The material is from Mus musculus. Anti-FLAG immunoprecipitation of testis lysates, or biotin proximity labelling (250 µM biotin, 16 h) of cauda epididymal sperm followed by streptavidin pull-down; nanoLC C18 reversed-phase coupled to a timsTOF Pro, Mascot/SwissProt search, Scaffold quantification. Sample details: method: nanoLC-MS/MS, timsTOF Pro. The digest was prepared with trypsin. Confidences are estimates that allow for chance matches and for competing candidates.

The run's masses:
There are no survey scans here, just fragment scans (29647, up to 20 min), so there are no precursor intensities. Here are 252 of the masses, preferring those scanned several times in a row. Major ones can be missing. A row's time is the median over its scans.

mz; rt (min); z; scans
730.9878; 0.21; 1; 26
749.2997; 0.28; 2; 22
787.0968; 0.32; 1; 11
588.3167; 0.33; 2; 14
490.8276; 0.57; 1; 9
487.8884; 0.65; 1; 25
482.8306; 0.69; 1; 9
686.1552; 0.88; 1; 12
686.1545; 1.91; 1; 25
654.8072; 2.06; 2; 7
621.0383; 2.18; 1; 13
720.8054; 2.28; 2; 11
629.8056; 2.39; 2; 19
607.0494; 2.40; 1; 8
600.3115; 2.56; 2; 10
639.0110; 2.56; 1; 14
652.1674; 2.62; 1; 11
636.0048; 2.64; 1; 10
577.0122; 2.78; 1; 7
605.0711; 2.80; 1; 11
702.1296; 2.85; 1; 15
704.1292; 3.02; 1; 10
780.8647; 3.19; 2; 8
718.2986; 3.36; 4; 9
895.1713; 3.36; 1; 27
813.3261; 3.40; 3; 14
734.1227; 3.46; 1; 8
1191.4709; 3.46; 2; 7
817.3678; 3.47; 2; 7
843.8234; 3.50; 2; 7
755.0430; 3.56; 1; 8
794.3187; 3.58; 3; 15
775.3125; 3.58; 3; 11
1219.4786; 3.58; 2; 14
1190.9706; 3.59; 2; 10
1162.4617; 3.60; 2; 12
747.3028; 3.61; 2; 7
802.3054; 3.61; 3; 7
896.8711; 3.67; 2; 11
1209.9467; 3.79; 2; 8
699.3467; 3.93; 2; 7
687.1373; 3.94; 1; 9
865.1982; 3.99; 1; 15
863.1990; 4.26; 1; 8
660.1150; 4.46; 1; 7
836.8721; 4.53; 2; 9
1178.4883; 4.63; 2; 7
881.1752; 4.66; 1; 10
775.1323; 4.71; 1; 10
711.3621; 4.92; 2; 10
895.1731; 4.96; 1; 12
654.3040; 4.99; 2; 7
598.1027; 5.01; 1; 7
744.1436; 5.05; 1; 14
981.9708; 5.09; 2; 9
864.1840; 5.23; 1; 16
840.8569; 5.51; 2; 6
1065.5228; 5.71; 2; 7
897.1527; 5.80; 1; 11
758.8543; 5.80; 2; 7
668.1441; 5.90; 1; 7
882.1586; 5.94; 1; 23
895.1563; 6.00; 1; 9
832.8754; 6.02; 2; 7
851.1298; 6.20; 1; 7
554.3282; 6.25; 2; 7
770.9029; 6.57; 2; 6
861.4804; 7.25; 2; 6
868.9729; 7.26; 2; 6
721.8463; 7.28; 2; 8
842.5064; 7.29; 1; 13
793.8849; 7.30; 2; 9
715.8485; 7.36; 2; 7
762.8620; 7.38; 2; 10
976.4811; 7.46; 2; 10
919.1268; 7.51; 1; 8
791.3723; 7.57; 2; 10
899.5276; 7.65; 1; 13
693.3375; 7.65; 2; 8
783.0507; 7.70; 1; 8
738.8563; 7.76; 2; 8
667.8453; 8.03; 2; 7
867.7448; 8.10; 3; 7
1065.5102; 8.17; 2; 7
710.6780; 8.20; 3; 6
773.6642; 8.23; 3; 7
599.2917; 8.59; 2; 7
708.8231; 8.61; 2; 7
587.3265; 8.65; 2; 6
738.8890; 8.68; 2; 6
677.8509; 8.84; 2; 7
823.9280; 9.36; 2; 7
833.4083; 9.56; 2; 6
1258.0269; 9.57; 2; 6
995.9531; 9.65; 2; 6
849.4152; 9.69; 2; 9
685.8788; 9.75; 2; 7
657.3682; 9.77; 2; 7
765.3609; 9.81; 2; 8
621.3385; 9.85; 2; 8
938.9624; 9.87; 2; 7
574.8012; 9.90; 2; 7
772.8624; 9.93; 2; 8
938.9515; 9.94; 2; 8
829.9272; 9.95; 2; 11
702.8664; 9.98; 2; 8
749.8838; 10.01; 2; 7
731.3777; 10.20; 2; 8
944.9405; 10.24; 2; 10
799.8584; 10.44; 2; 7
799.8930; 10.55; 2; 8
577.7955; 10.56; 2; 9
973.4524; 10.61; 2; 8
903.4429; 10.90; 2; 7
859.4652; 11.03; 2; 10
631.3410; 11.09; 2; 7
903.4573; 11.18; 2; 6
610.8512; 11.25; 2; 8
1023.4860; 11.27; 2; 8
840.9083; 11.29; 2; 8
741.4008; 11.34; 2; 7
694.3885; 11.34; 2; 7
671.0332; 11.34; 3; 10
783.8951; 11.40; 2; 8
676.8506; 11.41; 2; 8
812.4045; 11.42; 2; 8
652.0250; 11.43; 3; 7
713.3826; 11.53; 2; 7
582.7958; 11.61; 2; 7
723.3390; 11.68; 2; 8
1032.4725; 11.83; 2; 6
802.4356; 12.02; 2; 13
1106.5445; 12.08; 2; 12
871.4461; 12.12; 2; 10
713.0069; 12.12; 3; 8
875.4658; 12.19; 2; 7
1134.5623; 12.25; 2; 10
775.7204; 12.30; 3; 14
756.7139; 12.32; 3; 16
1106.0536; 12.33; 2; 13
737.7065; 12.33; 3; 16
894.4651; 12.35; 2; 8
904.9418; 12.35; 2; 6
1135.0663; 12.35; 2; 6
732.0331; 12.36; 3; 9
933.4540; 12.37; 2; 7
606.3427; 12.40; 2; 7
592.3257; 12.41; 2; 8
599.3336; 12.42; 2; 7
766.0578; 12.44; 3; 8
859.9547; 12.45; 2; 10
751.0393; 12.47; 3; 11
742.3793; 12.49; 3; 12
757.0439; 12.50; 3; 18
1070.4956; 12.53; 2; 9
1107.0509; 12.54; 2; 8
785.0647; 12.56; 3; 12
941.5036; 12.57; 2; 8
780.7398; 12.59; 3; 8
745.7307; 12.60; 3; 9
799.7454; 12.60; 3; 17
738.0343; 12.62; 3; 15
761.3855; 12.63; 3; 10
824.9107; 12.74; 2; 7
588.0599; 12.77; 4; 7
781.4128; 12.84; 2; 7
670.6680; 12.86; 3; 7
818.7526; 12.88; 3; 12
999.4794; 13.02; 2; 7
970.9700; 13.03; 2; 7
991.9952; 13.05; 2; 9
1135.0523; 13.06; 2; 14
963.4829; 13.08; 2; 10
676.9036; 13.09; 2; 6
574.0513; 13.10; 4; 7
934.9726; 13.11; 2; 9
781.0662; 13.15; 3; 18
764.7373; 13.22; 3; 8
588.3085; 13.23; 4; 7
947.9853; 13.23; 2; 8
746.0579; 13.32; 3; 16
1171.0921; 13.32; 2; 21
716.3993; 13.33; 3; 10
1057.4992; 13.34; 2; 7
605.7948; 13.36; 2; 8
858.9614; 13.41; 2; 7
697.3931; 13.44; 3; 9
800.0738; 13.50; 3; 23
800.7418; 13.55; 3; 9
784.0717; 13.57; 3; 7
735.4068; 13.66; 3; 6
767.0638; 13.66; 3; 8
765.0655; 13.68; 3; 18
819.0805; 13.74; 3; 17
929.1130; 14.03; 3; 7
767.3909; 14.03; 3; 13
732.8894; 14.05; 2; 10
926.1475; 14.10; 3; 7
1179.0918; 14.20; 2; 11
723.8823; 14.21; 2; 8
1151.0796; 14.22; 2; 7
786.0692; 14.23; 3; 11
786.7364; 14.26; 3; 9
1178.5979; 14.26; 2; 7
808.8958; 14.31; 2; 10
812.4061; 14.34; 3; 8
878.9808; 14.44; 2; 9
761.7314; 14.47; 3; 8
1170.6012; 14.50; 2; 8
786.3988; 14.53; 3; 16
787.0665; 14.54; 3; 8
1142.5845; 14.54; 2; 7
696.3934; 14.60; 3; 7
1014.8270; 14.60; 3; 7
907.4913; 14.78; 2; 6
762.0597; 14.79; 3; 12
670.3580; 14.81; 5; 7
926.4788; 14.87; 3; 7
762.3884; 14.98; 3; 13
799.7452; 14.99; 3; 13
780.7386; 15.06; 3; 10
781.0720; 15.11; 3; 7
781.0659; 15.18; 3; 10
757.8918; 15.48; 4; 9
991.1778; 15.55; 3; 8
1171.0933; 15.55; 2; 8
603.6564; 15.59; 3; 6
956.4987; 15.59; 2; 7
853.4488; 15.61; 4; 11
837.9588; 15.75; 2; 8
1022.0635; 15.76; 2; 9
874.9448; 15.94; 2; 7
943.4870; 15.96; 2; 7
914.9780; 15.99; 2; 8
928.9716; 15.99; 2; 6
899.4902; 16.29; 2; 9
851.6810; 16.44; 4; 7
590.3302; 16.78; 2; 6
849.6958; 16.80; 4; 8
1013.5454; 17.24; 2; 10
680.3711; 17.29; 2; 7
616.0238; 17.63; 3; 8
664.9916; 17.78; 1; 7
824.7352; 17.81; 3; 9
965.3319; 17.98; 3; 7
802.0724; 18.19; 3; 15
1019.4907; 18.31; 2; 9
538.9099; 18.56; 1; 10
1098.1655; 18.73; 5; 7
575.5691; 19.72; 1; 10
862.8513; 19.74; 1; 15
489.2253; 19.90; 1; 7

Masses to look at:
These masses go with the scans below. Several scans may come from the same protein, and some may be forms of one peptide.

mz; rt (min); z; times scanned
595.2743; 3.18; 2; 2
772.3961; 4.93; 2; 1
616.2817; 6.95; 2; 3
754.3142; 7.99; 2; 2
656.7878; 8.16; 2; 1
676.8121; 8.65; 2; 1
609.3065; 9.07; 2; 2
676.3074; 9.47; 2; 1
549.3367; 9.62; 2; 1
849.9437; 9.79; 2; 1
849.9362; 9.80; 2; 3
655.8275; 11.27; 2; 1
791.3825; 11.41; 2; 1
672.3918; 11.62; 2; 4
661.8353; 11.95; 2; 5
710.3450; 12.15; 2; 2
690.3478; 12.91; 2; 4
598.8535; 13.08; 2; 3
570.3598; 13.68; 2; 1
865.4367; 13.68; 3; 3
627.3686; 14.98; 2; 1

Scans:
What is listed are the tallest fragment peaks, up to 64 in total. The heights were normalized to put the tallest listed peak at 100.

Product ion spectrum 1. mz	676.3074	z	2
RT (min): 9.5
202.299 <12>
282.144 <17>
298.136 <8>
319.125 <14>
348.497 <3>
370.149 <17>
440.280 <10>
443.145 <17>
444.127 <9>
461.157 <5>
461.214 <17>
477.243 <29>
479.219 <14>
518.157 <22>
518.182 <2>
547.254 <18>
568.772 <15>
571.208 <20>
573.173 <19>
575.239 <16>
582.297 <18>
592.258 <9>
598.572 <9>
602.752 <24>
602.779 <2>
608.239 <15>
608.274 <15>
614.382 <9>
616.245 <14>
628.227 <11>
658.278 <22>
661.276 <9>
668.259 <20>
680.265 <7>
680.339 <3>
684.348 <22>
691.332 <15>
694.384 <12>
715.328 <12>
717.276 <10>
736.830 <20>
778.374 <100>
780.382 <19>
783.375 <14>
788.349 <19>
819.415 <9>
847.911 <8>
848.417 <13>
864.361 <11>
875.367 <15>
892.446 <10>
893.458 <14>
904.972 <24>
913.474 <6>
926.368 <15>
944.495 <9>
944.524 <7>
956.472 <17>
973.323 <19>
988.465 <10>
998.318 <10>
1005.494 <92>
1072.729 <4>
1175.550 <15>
Peaks accounted for:
y4 477.243
y5 592.258
y6 691.332
y7 778.374
y9 1005.494
b3 461.157
b5 661.276
b7 875.367
y5-17 575.239
y9-17 988.465
b3-18 443.145
b3-17 444.127
a2 319.125
Proposed sequence: C(+57.02)WNLSVDTSNR (confidence 0.99)

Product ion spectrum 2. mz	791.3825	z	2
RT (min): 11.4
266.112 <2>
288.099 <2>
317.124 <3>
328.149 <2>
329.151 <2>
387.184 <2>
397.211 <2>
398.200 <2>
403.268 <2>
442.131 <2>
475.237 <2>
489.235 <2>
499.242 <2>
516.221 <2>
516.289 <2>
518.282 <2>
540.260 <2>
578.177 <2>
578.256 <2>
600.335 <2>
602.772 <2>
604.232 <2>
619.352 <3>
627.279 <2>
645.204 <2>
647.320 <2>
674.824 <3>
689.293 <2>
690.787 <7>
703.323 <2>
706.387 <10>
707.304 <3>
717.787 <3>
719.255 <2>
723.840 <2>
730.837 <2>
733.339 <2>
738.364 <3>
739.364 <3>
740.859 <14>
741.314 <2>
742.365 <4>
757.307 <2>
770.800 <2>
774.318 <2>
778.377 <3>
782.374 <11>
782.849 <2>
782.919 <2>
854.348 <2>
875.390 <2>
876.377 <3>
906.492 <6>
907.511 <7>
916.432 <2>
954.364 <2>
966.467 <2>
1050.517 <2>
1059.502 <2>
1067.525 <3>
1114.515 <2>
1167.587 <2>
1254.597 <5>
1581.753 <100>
Peaks accounted for:
y5 619.352
y6 706.387
y8 906.492
y10 1167.587
y11 1254.597
y13^2 740.859
b3 328.149
b5 516.221
b8 876.377
parent-18^2 782.374
parent 1581.753
Proposed sequence: TPESTC(+57.02)SLSSPFLR (confidence 0.99)

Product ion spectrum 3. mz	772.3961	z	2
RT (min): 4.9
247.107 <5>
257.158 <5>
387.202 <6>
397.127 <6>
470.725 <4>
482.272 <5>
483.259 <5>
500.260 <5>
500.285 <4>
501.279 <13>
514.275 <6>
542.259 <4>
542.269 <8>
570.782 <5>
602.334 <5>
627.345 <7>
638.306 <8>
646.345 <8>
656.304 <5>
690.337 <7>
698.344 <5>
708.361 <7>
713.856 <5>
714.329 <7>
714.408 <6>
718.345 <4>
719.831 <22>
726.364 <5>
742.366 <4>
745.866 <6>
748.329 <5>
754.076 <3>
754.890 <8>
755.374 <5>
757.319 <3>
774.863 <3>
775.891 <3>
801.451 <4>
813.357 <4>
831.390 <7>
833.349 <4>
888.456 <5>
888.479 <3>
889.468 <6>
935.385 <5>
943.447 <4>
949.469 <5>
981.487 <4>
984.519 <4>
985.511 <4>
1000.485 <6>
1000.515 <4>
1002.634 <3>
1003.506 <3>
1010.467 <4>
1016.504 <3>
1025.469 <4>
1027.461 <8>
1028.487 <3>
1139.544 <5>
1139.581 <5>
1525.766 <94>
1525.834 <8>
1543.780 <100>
Peaks accounted for:
y4 500.285
y6 714.408
y7 801.451
y8 888.479
y10 1139.581
y12^2 708.361
b4 542.269
b5 656.304
b8 943.447
y2-18 257.158
y4-18 482.272
y4-17 483.259
y9-18 984.519
y9-17 985.511
b3-18 387.202
b5-18 638.306
b7-17 813.357
b9-17 1027.461
b12-18^2 690.337
a4 514.275
parent 1543.780
Proposed sequence: QYLHNSSLTPQQK (confidence 0.99)

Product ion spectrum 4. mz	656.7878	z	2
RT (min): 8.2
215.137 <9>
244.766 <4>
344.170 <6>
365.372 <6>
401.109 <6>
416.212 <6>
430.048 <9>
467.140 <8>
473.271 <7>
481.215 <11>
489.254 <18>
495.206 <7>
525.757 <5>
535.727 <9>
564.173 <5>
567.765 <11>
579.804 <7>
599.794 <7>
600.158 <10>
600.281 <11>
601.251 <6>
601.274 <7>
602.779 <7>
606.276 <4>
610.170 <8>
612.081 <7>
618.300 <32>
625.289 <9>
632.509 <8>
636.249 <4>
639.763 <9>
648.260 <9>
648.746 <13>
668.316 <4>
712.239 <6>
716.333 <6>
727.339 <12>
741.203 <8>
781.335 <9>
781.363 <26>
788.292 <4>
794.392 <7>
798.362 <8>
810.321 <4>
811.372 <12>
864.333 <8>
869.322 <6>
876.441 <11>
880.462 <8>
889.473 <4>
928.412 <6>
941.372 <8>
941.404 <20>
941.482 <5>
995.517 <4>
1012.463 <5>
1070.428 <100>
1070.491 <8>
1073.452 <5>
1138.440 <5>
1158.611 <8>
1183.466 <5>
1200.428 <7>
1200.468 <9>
Peaks accounted for:
y3 489.254
y4 618.300
y5 781.363
y6 941.404
y7 1070.428
y7^2 535.727
b8 1138.440
y2-17 344.170
y4-18 600.281
y4-17 601.274
a2 215.137
parent-17^2 648.260
Proposed sequence: LEEC(+57.02)YEQWR (confidence 0.99)

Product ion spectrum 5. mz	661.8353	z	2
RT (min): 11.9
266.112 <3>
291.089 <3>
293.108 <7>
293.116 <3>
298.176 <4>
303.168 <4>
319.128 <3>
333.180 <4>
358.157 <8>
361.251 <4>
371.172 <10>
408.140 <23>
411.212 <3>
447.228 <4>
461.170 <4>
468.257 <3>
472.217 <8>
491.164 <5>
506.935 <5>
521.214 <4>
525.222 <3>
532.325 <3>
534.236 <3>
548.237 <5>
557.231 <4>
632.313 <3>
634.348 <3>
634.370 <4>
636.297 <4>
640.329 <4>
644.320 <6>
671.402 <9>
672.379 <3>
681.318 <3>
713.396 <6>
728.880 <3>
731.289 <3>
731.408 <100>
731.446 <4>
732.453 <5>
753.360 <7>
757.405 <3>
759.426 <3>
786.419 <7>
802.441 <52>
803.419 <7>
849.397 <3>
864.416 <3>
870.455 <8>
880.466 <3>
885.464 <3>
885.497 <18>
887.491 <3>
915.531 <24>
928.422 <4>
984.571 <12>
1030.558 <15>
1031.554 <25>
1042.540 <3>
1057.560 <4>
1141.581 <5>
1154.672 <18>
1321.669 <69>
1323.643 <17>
Peaks accounted for:
y3 361.251
y5 634.348
y6 731.408
y7 802.441
y8 915.531
y9 1030.558
b2 293.116
b3 408.140
b4 521.214
y6-18 713.396
y10-18 1141.581
internal-EDL 358.157
internal-PC(+57.02)I 371.172
Proposed sequence: YEDLAPC(+57.02)ITLK (confidence 0.99)

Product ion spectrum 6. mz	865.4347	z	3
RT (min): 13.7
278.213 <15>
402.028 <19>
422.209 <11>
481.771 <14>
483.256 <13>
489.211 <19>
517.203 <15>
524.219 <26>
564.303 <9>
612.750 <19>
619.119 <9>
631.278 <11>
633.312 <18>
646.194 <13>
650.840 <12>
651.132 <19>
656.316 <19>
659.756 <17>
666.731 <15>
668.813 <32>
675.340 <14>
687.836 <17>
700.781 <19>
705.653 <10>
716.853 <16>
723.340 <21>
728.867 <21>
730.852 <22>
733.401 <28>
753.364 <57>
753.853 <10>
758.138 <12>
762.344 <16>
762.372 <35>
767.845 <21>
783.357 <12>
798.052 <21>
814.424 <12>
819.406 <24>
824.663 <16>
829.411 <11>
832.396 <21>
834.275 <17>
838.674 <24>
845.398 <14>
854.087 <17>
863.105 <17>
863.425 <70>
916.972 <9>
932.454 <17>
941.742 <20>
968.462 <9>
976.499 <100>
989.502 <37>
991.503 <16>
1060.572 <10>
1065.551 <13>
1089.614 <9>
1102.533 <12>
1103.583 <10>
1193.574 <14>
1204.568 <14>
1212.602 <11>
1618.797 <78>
Peaks accounted for:
y6 675.340
y7 762.372
y8 863.425
y9 976.499
y21^2 1212.602
b4 483.256
b6 733.401
b8 989.502
b12^2 753.364
b13 1618.797
b15^2 916.972
y8-18 845.398
b11-17^2 687.836
internal-IC(+57.02)EN 517.203
Proposed sequence: (+57.02)-IPQSHIQQIC(+57.02)ENILTSGENLSR (confidence 0.35)

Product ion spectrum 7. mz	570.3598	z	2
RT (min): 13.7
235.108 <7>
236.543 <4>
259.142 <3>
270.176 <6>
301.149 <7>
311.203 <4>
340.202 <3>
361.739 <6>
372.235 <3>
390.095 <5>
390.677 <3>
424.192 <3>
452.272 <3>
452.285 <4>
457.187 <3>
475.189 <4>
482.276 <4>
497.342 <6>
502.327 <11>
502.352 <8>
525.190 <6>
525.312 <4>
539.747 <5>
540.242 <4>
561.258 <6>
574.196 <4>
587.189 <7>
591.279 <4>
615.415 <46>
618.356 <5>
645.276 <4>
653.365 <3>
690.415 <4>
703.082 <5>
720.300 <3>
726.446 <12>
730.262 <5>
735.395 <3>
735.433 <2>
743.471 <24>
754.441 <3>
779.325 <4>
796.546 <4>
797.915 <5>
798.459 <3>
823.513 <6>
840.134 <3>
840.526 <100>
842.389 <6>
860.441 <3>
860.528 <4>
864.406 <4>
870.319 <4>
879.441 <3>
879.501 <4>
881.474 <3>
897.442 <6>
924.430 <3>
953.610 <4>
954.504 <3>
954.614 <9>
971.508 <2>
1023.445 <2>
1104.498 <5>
Peaks accounted for:
y4 502.327
y5 615.415
y6 743.471
y6^2 372.235
y7 840.526
y8 953.610
y2-17 259.142
y6-17 726.446
internal-IPQI 452.285
Proposed sequence: SVIPQIIITR (confidence 0.99)

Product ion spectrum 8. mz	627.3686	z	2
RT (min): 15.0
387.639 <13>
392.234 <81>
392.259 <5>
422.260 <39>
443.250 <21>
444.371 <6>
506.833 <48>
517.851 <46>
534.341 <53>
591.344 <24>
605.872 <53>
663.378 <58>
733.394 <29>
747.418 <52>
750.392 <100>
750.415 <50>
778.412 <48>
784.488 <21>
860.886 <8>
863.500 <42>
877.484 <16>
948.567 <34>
Peaks accounted for:
b4 534.341
b5 663.378
b6 750.415
b7 863.500
internal-LLES 443.250
Proposed sequence: (+57.02)-HILLESIPFK (confidence 0.20) or H(+57.02)ILLESIPFK (confidence 0.10)
Localization is not certain.

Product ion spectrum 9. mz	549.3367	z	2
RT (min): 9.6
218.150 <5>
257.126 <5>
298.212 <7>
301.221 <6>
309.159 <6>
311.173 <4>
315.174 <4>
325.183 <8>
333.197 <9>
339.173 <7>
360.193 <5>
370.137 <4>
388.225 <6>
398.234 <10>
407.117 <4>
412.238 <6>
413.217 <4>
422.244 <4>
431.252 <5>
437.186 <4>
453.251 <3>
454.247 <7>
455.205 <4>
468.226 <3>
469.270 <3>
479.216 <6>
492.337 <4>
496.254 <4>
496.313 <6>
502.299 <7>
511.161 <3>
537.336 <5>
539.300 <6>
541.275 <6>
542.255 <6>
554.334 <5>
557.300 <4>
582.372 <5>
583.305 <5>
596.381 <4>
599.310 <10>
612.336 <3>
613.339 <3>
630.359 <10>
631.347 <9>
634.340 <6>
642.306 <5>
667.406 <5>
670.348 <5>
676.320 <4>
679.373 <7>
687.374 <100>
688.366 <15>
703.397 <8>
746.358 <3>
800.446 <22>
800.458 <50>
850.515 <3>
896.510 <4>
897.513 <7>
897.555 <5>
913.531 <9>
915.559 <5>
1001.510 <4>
Peaks accounted for:
y2 218.150
y5 502.299
y6 630.359
y7 687.374
y8 800.458
y9 913.531
b3 298.212
b6 596.381
b7 667.406
y6-17 613.339
y7-17 670.348
y9-17 896.510
internal-GQA 257.126
Proposed sequence: ALILGQAVNAK (confidence 0.99)

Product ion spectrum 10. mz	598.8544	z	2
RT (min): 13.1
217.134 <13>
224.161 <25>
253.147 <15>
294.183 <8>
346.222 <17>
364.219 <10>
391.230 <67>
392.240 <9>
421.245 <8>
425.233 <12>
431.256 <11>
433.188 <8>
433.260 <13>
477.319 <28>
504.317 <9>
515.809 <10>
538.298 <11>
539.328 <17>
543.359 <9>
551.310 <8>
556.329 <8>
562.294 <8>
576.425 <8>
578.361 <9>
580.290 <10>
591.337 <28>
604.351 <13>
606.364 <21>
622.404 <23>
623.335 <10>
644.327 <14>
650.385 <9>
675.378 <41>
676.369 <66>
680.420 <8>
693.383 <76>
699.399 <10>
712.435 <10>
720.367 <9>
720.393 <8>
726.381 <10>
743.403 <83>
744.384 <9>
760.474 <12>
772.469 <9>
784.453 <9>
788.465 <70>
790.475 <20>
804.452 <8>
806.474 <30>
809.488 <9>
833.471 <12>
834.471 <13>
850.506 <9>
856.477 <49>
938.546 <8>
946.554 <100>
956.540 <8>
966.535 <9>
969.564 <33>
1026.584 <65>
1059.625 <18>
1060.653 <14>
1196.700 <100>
Peaks accounted for:
y2 294.183
y3 391.230
y4 504.317
y6 720.393
y7 833.471
y8 946.554
y9 1059.625
b4 477.319
b5 606.364
b6 693.383
b7 806.474
b3-18 346.222
b6-18 675.378
b7-18 788.465
a5 578.361
parent 1196.700
Proposed sequence: HILLESIPFK (confidence 0.99)

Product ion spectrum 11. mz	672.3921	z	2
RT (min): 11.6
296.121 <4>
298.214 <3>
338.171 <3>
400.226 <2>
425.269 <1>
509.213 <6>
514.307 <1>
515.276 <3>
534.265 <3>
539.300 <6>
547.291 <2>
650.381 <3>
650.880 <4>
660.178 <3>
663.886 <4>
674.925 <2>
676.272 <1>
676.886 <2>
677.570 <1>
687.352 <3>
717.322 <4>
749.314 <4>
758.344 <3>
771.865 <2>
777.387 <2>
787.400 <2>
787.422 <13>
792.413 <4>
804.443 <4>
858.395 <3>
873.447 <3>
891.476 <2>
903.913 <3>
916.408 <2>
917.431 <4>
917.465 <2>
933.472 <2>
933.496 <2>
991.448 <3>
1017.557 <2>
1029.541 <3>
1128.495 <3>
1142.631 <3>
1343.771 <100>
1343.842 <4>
Peaks accounted for:
y3 400.226
y6 804.443
y7 933.496
b3 298.214
y4-17 539.300
y6-17 787.422
y8-17 1029.541
y8-17^2 515.276
y9-17 1142.631
parent-17^2 663.886
parent 1343.771
Proposed sequence: ALLLETFRPQR (confidence 0.90)

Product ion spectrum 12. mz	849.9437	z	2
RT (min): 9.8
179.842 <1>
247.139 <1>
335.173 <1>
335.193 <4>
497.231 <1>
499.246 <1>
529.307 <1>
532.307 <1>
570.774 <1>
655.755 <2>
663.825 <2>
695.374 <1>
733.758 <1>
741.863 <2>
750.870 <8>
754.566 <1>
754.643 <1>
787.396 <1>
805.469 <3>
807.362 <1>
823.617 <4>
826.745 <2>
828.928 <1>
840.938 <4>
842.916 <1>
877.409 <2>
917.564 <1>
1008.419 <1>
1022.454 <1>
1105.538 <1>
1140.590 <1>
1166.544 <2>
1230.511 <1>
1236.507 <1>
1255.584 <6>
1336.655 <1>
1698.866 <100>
Peaks accounted for:
y3 335.193
y13^2 750.870
b10 1166.544
y12-17 1336.655
y13-18^2 741.863
b8-18 877.409
parent-18^2 840.938
parent 1698.866
Proposed sequence: VVFVDYGDRDVVSTK (confidence 0.60)

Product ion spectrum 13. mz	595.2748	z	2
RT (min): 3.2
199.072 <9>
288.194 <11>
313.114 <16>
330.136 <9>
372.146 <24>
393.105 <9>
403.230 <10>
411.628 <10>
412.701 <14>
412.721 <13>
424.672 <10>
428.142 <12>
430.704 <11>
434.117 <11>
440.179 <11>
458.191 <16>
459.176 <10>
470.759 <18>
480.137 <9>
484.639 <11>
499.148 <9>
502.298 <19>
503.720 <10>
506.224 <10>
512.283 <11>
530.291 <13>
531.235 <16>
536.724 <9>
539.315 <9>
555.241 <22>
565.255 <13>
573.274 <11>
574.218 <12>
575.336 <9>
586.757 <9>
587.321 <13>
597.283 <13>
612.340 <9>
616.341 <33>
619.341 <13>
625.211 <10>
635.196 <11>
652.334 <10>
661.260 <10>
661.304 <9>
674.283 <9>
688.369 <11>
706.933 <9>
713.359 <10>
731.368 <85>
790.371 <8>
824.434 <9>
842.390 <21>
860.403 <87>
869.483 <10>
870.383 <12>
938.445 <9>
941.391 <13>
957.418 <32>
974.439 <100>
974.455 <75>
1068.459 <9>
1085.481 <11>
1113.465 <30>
Peaks accounted for:
y3 403.230
y4 502.298
y5 616.341
y6 731.368
y7 860.403
y7^2 430.704
y8 974.455
b3 330.136
b4 459.176
b5 574.218
y6-18 713.359
y7-18 842.390
y8-17 957.418
y9-17 1085.481
b2-17 199.072
b3-17 313.114
parent-17^2 586.757
internal-EDNV 458.191
Proposed sequence: SQNEDNVDLR (confidence 0.99)

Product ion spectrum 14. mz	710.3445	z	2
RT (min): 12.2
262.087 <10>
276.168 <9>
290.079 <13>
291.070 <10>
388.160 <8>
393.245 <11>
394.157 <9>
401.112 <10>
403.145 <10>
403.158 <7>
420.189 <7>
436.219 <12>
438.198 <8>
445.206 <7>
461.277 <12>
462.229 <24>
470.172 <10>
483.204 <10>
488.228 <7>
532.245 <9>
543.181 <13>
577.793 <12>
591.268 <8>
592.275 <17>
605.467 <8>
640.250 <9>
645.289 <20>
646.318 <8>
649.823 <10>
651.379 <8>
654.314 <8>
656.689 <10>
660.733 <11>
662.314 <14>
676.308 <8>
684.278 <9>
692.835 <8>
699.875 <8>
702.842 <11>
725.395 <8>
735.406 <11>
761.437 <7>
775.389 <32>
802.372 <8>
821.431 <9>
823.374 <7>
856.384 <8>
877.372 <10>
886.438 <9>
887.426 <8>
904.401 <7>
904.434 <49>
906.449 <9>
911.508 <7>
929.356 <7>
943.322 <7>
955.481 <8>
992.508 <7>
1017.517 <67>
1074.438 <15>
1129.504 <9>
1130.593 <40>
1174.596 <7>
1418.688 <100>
Peaks accounted for:
y2 276.168
y4 462.229
y5 591.268
y6 662.314
y7 775.389
y8 904.434
y9 1017.517
y10 1130.593
b2 290.079
b3 403.158
b5 645.289
y4-17 445.206
a2 262.087
Proposed sequence: C(+57.02)EILELAEEGTR (confidence 0.99)

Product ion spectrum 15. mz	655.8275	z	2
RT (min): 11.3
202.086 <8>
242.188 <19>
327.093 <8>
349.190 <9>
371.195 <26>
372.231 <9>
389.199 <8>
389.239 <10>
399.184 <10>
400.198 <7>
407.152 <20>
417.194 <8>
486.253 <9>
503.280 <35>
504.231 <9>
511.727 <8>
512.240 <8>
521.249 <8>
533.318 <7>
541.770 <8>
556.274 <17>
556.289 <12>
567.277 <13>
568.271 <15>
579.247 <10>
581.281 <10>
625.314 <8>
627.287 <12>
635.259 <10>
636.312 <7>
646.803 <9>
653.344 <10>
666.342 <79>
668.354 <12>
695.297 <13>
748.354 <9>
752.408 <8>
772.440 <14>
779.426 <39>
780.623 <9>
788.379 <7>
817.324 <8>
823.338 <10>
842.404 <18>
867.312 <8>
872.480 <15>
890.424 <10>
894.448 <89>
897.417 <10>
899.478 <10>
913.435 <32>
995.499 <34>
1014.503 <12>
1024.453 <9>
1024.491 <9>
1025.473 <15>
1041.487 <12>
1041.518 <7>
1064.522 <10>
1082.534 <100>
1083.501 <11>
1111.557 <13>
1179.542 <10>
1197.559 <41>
Peaks accounted for:
y3 389.239
y4 503.280
y5 666.342
y6 779.426
y7 894.448
y8 995.499
y9 1082.534
y9^2 541.770
y10 1197.559
b4 417.194
y4-17 486.253
y9-18 1064.522
y10-18 1179.542
b4-18 399.184
a4 389.199
internal-YNE 407.152
Proposed sequence: LDSTDIYNELK (confidence 0.99)

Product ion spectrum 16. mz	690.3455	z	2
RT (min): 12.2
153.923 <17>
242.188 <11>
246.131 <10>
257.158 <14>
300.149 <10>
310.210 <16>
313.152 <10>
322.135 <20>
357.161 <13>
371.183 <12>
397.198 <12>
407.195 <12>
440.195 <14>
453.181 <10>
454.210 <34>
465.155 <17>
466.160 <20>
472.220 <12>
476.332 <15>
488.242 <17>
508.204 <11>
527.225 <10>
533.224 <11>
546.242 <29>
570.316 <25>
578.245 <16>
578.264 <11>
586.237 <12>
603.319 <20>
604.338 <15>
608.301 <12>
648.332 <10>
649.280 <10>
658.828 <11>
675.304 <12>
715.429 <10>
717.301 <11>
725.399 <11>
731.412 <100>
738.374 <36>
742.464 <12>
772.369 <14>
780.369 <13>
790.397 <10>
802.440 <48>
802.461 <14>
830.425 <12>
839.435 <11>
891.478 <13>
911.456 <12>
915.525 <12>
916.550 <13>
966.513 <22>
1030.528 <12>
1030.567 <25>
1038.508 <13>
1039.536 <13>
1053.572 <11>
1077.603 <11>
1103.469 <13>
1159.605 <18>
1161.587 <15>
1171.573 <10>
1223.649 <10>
Relative to scan 5, this peptide measures about 57.02 Da heavier. The peaks in common include that scan's y6, y7, y8 and y9. Shifted by that mass: scan 5's b3 to 465.155, b4 to 578.245.
Peaks accounted for:
y6 731.412
y7 802.440
y8 915.525
y9 1030.567
y10 1159.605
b3 465.155
b4 578.245
b5 649.280
y2-18 242.188
a2 322.135
internal-PC(+57.02)IT 472.220
Proposed sequence: (+57.02)-YEDLAPC(+57.02)ITLK (confidence 0.85)

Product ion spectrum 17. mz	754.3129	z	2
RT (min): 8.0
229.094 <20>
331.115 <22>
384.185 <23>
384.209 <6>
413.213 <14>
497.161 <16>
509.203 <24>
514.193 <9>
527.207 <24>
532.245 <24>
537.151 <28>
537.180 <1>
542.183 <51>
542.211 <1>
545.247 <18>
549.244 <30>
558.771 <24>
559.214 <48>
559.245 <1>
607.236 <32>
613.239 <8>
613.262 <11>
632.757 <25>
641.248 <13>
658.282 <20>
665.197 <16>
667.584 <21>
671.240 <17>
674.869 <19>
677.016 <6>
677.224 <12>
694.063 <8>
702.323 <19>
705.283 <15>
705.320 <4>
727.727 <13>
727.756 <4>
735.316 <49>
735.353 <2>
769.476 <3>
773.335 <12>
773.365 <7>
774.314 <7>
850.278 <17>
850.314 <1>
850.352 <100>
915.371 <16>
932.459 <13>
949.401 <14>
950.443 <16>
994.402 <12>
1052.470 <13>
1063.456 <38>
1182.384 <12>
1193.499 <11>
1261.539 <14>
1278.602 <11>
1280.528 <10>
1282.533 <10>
Peaks accounted for:
y4 549.244
y5 735.316
y6 850.352
y7 949.401
y8 1063.456
y8^2 532.245
b2 229.094
b5 559.214
b6 658.282
y10-18 1261.539
b5-17 542.183
b6-17 641.248
Proposed sequence: (+57.02)-GNSENVDWC(+57.02)DVR (confidence 0.65)

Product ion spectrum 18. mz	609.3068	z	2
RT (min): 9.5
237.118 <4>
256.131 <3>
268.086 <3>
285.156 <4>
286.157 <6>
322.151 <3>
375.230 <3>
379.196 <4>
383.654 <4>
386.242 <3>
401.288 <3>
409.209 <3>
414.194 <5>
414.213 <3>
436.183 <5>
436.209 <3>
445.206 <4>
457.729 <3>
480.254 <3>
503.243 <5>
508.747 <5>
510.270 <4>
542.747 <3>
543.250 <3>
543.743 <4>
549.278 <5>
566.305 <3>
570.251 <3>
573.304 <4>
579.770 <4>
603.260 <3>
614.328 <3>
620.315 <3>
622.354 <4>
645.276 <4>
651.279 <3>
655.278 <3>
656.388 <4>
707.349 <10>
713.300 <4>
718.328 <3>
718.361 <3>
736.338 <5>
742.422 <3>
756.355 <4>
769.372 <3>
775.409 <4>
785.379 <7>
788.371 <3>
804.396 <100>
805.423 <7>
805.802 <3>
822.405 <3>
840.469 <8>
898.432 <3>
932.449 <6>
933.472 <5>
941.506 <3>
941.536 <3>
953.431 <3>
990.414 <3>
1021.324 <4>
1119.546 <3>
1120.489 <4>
Peaks accounted for:
y4 549.278
y5 620.315
y6 707.349
y7 804.396
y8 932.449
b2 286.157
b3 414.213
y8-18^2 457.729
Proposed sequence: VWQPSALTC(+57.02)R (confidence 0.99)

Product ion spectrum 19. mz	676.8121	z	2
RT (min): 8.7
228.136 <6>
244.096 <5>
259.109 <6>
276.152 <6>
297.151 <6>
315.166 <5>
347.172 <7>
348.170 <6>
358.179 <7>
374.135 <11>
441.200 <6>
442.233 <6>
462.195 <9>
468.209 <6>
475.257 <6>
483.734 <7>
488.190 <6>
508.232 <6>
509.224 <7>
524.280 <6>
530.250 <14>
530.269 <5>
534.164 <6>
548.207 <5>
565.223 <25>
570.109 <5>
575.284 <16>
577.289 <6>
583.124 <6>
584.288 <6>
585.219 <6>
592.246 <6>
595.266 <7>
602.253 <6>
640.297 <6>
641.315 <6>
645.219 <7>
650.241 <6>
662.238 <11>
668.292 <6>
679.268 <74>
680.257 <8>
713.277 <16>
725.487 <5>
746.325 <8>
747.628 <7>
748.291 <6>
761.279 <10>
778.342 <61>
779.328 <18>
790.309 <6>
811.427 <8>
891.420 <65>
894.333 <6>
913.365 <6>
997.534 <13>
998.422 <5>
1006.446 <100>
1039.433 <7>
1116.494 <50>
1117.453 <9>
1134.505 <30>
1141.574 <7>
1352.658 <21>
Peaks accounted for:
y2 276.152
y4 565.223
y5 679.268
y6 778.342
y7 891.420
y8 1006.446
y9 1134.505
b3 347.172
b4 462.195
b5 575.284
y4-17 548.207
y5-17 662.238
y9-18 1116.494
parent-17^2 668.292
Proposed sequence: AFQDLVNC(+57.02)EEK (confidence 0.99)

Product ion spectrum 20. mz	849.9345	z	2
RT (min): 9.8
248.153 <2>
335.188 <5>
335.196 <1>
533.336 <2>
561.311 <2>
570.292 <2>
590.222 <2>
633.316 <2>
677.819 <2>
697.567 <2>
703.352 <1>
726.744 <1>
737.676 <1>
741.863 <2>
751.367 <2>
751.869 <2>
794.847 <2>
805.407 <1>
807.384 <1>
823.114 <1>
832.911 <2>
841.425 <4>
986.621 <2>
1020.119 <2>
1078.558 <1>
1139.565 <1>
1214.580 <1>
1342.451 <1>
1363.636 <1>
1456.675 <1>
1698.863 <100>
Peaks accounted for:
y3 335.196
y5 533.336
y10 1139.565
y10^2 570.292
b11^2 633.316
y13-18^2 741.863
parent-17^2 841.425
Proposed sequence: VVFVDYGDRDVVSTK (confidence 0.90)

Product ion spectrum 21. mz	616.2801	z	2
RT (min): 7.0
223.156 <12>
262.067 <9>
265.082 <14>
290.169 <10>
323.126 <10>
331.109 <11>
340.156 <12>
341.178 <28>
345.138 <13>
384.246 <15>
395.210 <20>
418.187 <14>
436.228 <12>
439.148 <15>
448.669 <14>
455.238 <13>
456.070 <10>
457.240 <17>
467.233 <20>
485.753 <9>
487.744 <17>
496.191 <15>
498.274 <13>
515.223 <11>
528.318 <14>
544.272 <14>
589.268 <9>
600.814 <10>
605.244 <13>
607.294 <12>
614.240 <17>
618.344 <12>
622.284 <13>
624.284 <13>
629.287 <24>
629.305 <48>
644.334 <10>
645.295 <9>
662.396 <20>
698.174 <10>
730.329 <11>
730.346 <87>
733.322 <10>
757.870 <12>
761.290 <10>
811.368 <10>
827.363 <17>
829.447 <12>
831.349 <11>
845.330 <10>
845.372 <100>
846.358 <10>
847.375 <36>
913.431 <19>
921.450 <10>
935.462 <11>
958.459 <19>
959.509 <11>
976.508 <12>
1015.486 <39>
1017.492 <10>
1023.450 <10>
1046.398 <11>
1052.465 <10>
Peaks accounted for:
y3 395.210
y5 629.305
y6 730.346
y7 845.372
y8 958.459
y9 1015.486
y7-18 827.363
Proposed sequence: ESGIDTYAYGR (confidence 0.99)

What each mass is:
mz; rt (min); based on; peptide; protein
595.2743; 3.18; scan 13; SQNEDNVDLR; Meioc
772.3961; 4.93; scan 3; QYLHNSSLTPQQK; Meioc
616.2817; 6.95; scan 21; ESGIDTYAYGR; Meioc
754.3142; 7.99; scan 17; (+57.02)-GNSENVDWC(+57.02)DVR (uncertain); Tdrd6, if the peptide is right
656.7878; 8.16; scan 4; LEEC(+57.02)YEQWR; Meioc
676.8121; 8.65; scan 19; AFQDLVNC(+57.02)EEK; Meioc
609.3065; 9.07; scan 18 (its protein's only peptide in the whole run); VWQPSALTC(+57.02)R; Predicted gene, 56924 (A0A8V5KY98) (rests on one peptide)
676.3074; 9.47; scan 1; C(+57.02)WNLSVDTSNR; Meioc
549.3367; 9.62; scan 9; ALILGQAVNAK; Tdrd6
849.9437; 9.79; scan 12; VVFVDYGDRDVVSTK (uncertain); Tdrd6, if the peptide is right
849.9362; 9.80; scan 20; VVFVDYGDRDVVSTK; Tdrd6
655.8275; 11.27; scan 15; LDSTDIYNELK; Tpp2
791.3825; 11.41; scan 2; TPESTC(+57.02)SLSSPFLR; Psmg1
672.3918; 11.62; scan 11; ALLLETFRPQR; Tdrd6
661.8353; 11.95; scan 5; YEDLAPC(+57.02)ITLK; Tpp2
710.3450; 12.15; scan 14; C(+57.02)EILELAEEGTR; Tdrd6
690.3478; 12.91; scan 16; (+57.02)-YEDLAPC(+57.02)ITLK; Tpp2
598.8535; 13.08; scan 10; HILLESIPFK; Akap14
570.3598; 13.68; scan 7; SVIPQIIITR; Spata33
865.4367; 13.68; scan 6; (+57.02)-IPQSHIQQIC(+57.02)ENILTSGENLSR (only a guess); Lancl1, if the peptide is right
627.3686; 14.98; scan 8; (+57.02)-HILLESIPFK (only a guess); Akap14, if the peptide is right

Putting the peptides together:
- Scans 1, 3, 4, 13, 19 and 21: 6 peptides of Meiosis-specific coiled-coil domain-containing protein MEIOC (Meioc, A2AG06). These scans cover residues 39-49, 71-80, 212-224, 287-297, 768-776 and 935-945 of its 965 residues.
- Scans 5, 15 and 16: 2 peptides of Tripeptidyl-peptidase 2 (Tpp2, Q64514). These scans cover residues 781-791 and 1049-1059 of its 1262 residues.
- Scans 9, 11, 14 and 20: 4 peptides of Tudor domain-containing protein 6 (Tdrd6, P61407). These scans cover residues 328-338, 397-407, 853-867 and 2047-2058 of its 2134 residues. Scans 12 and 17 may belong here too.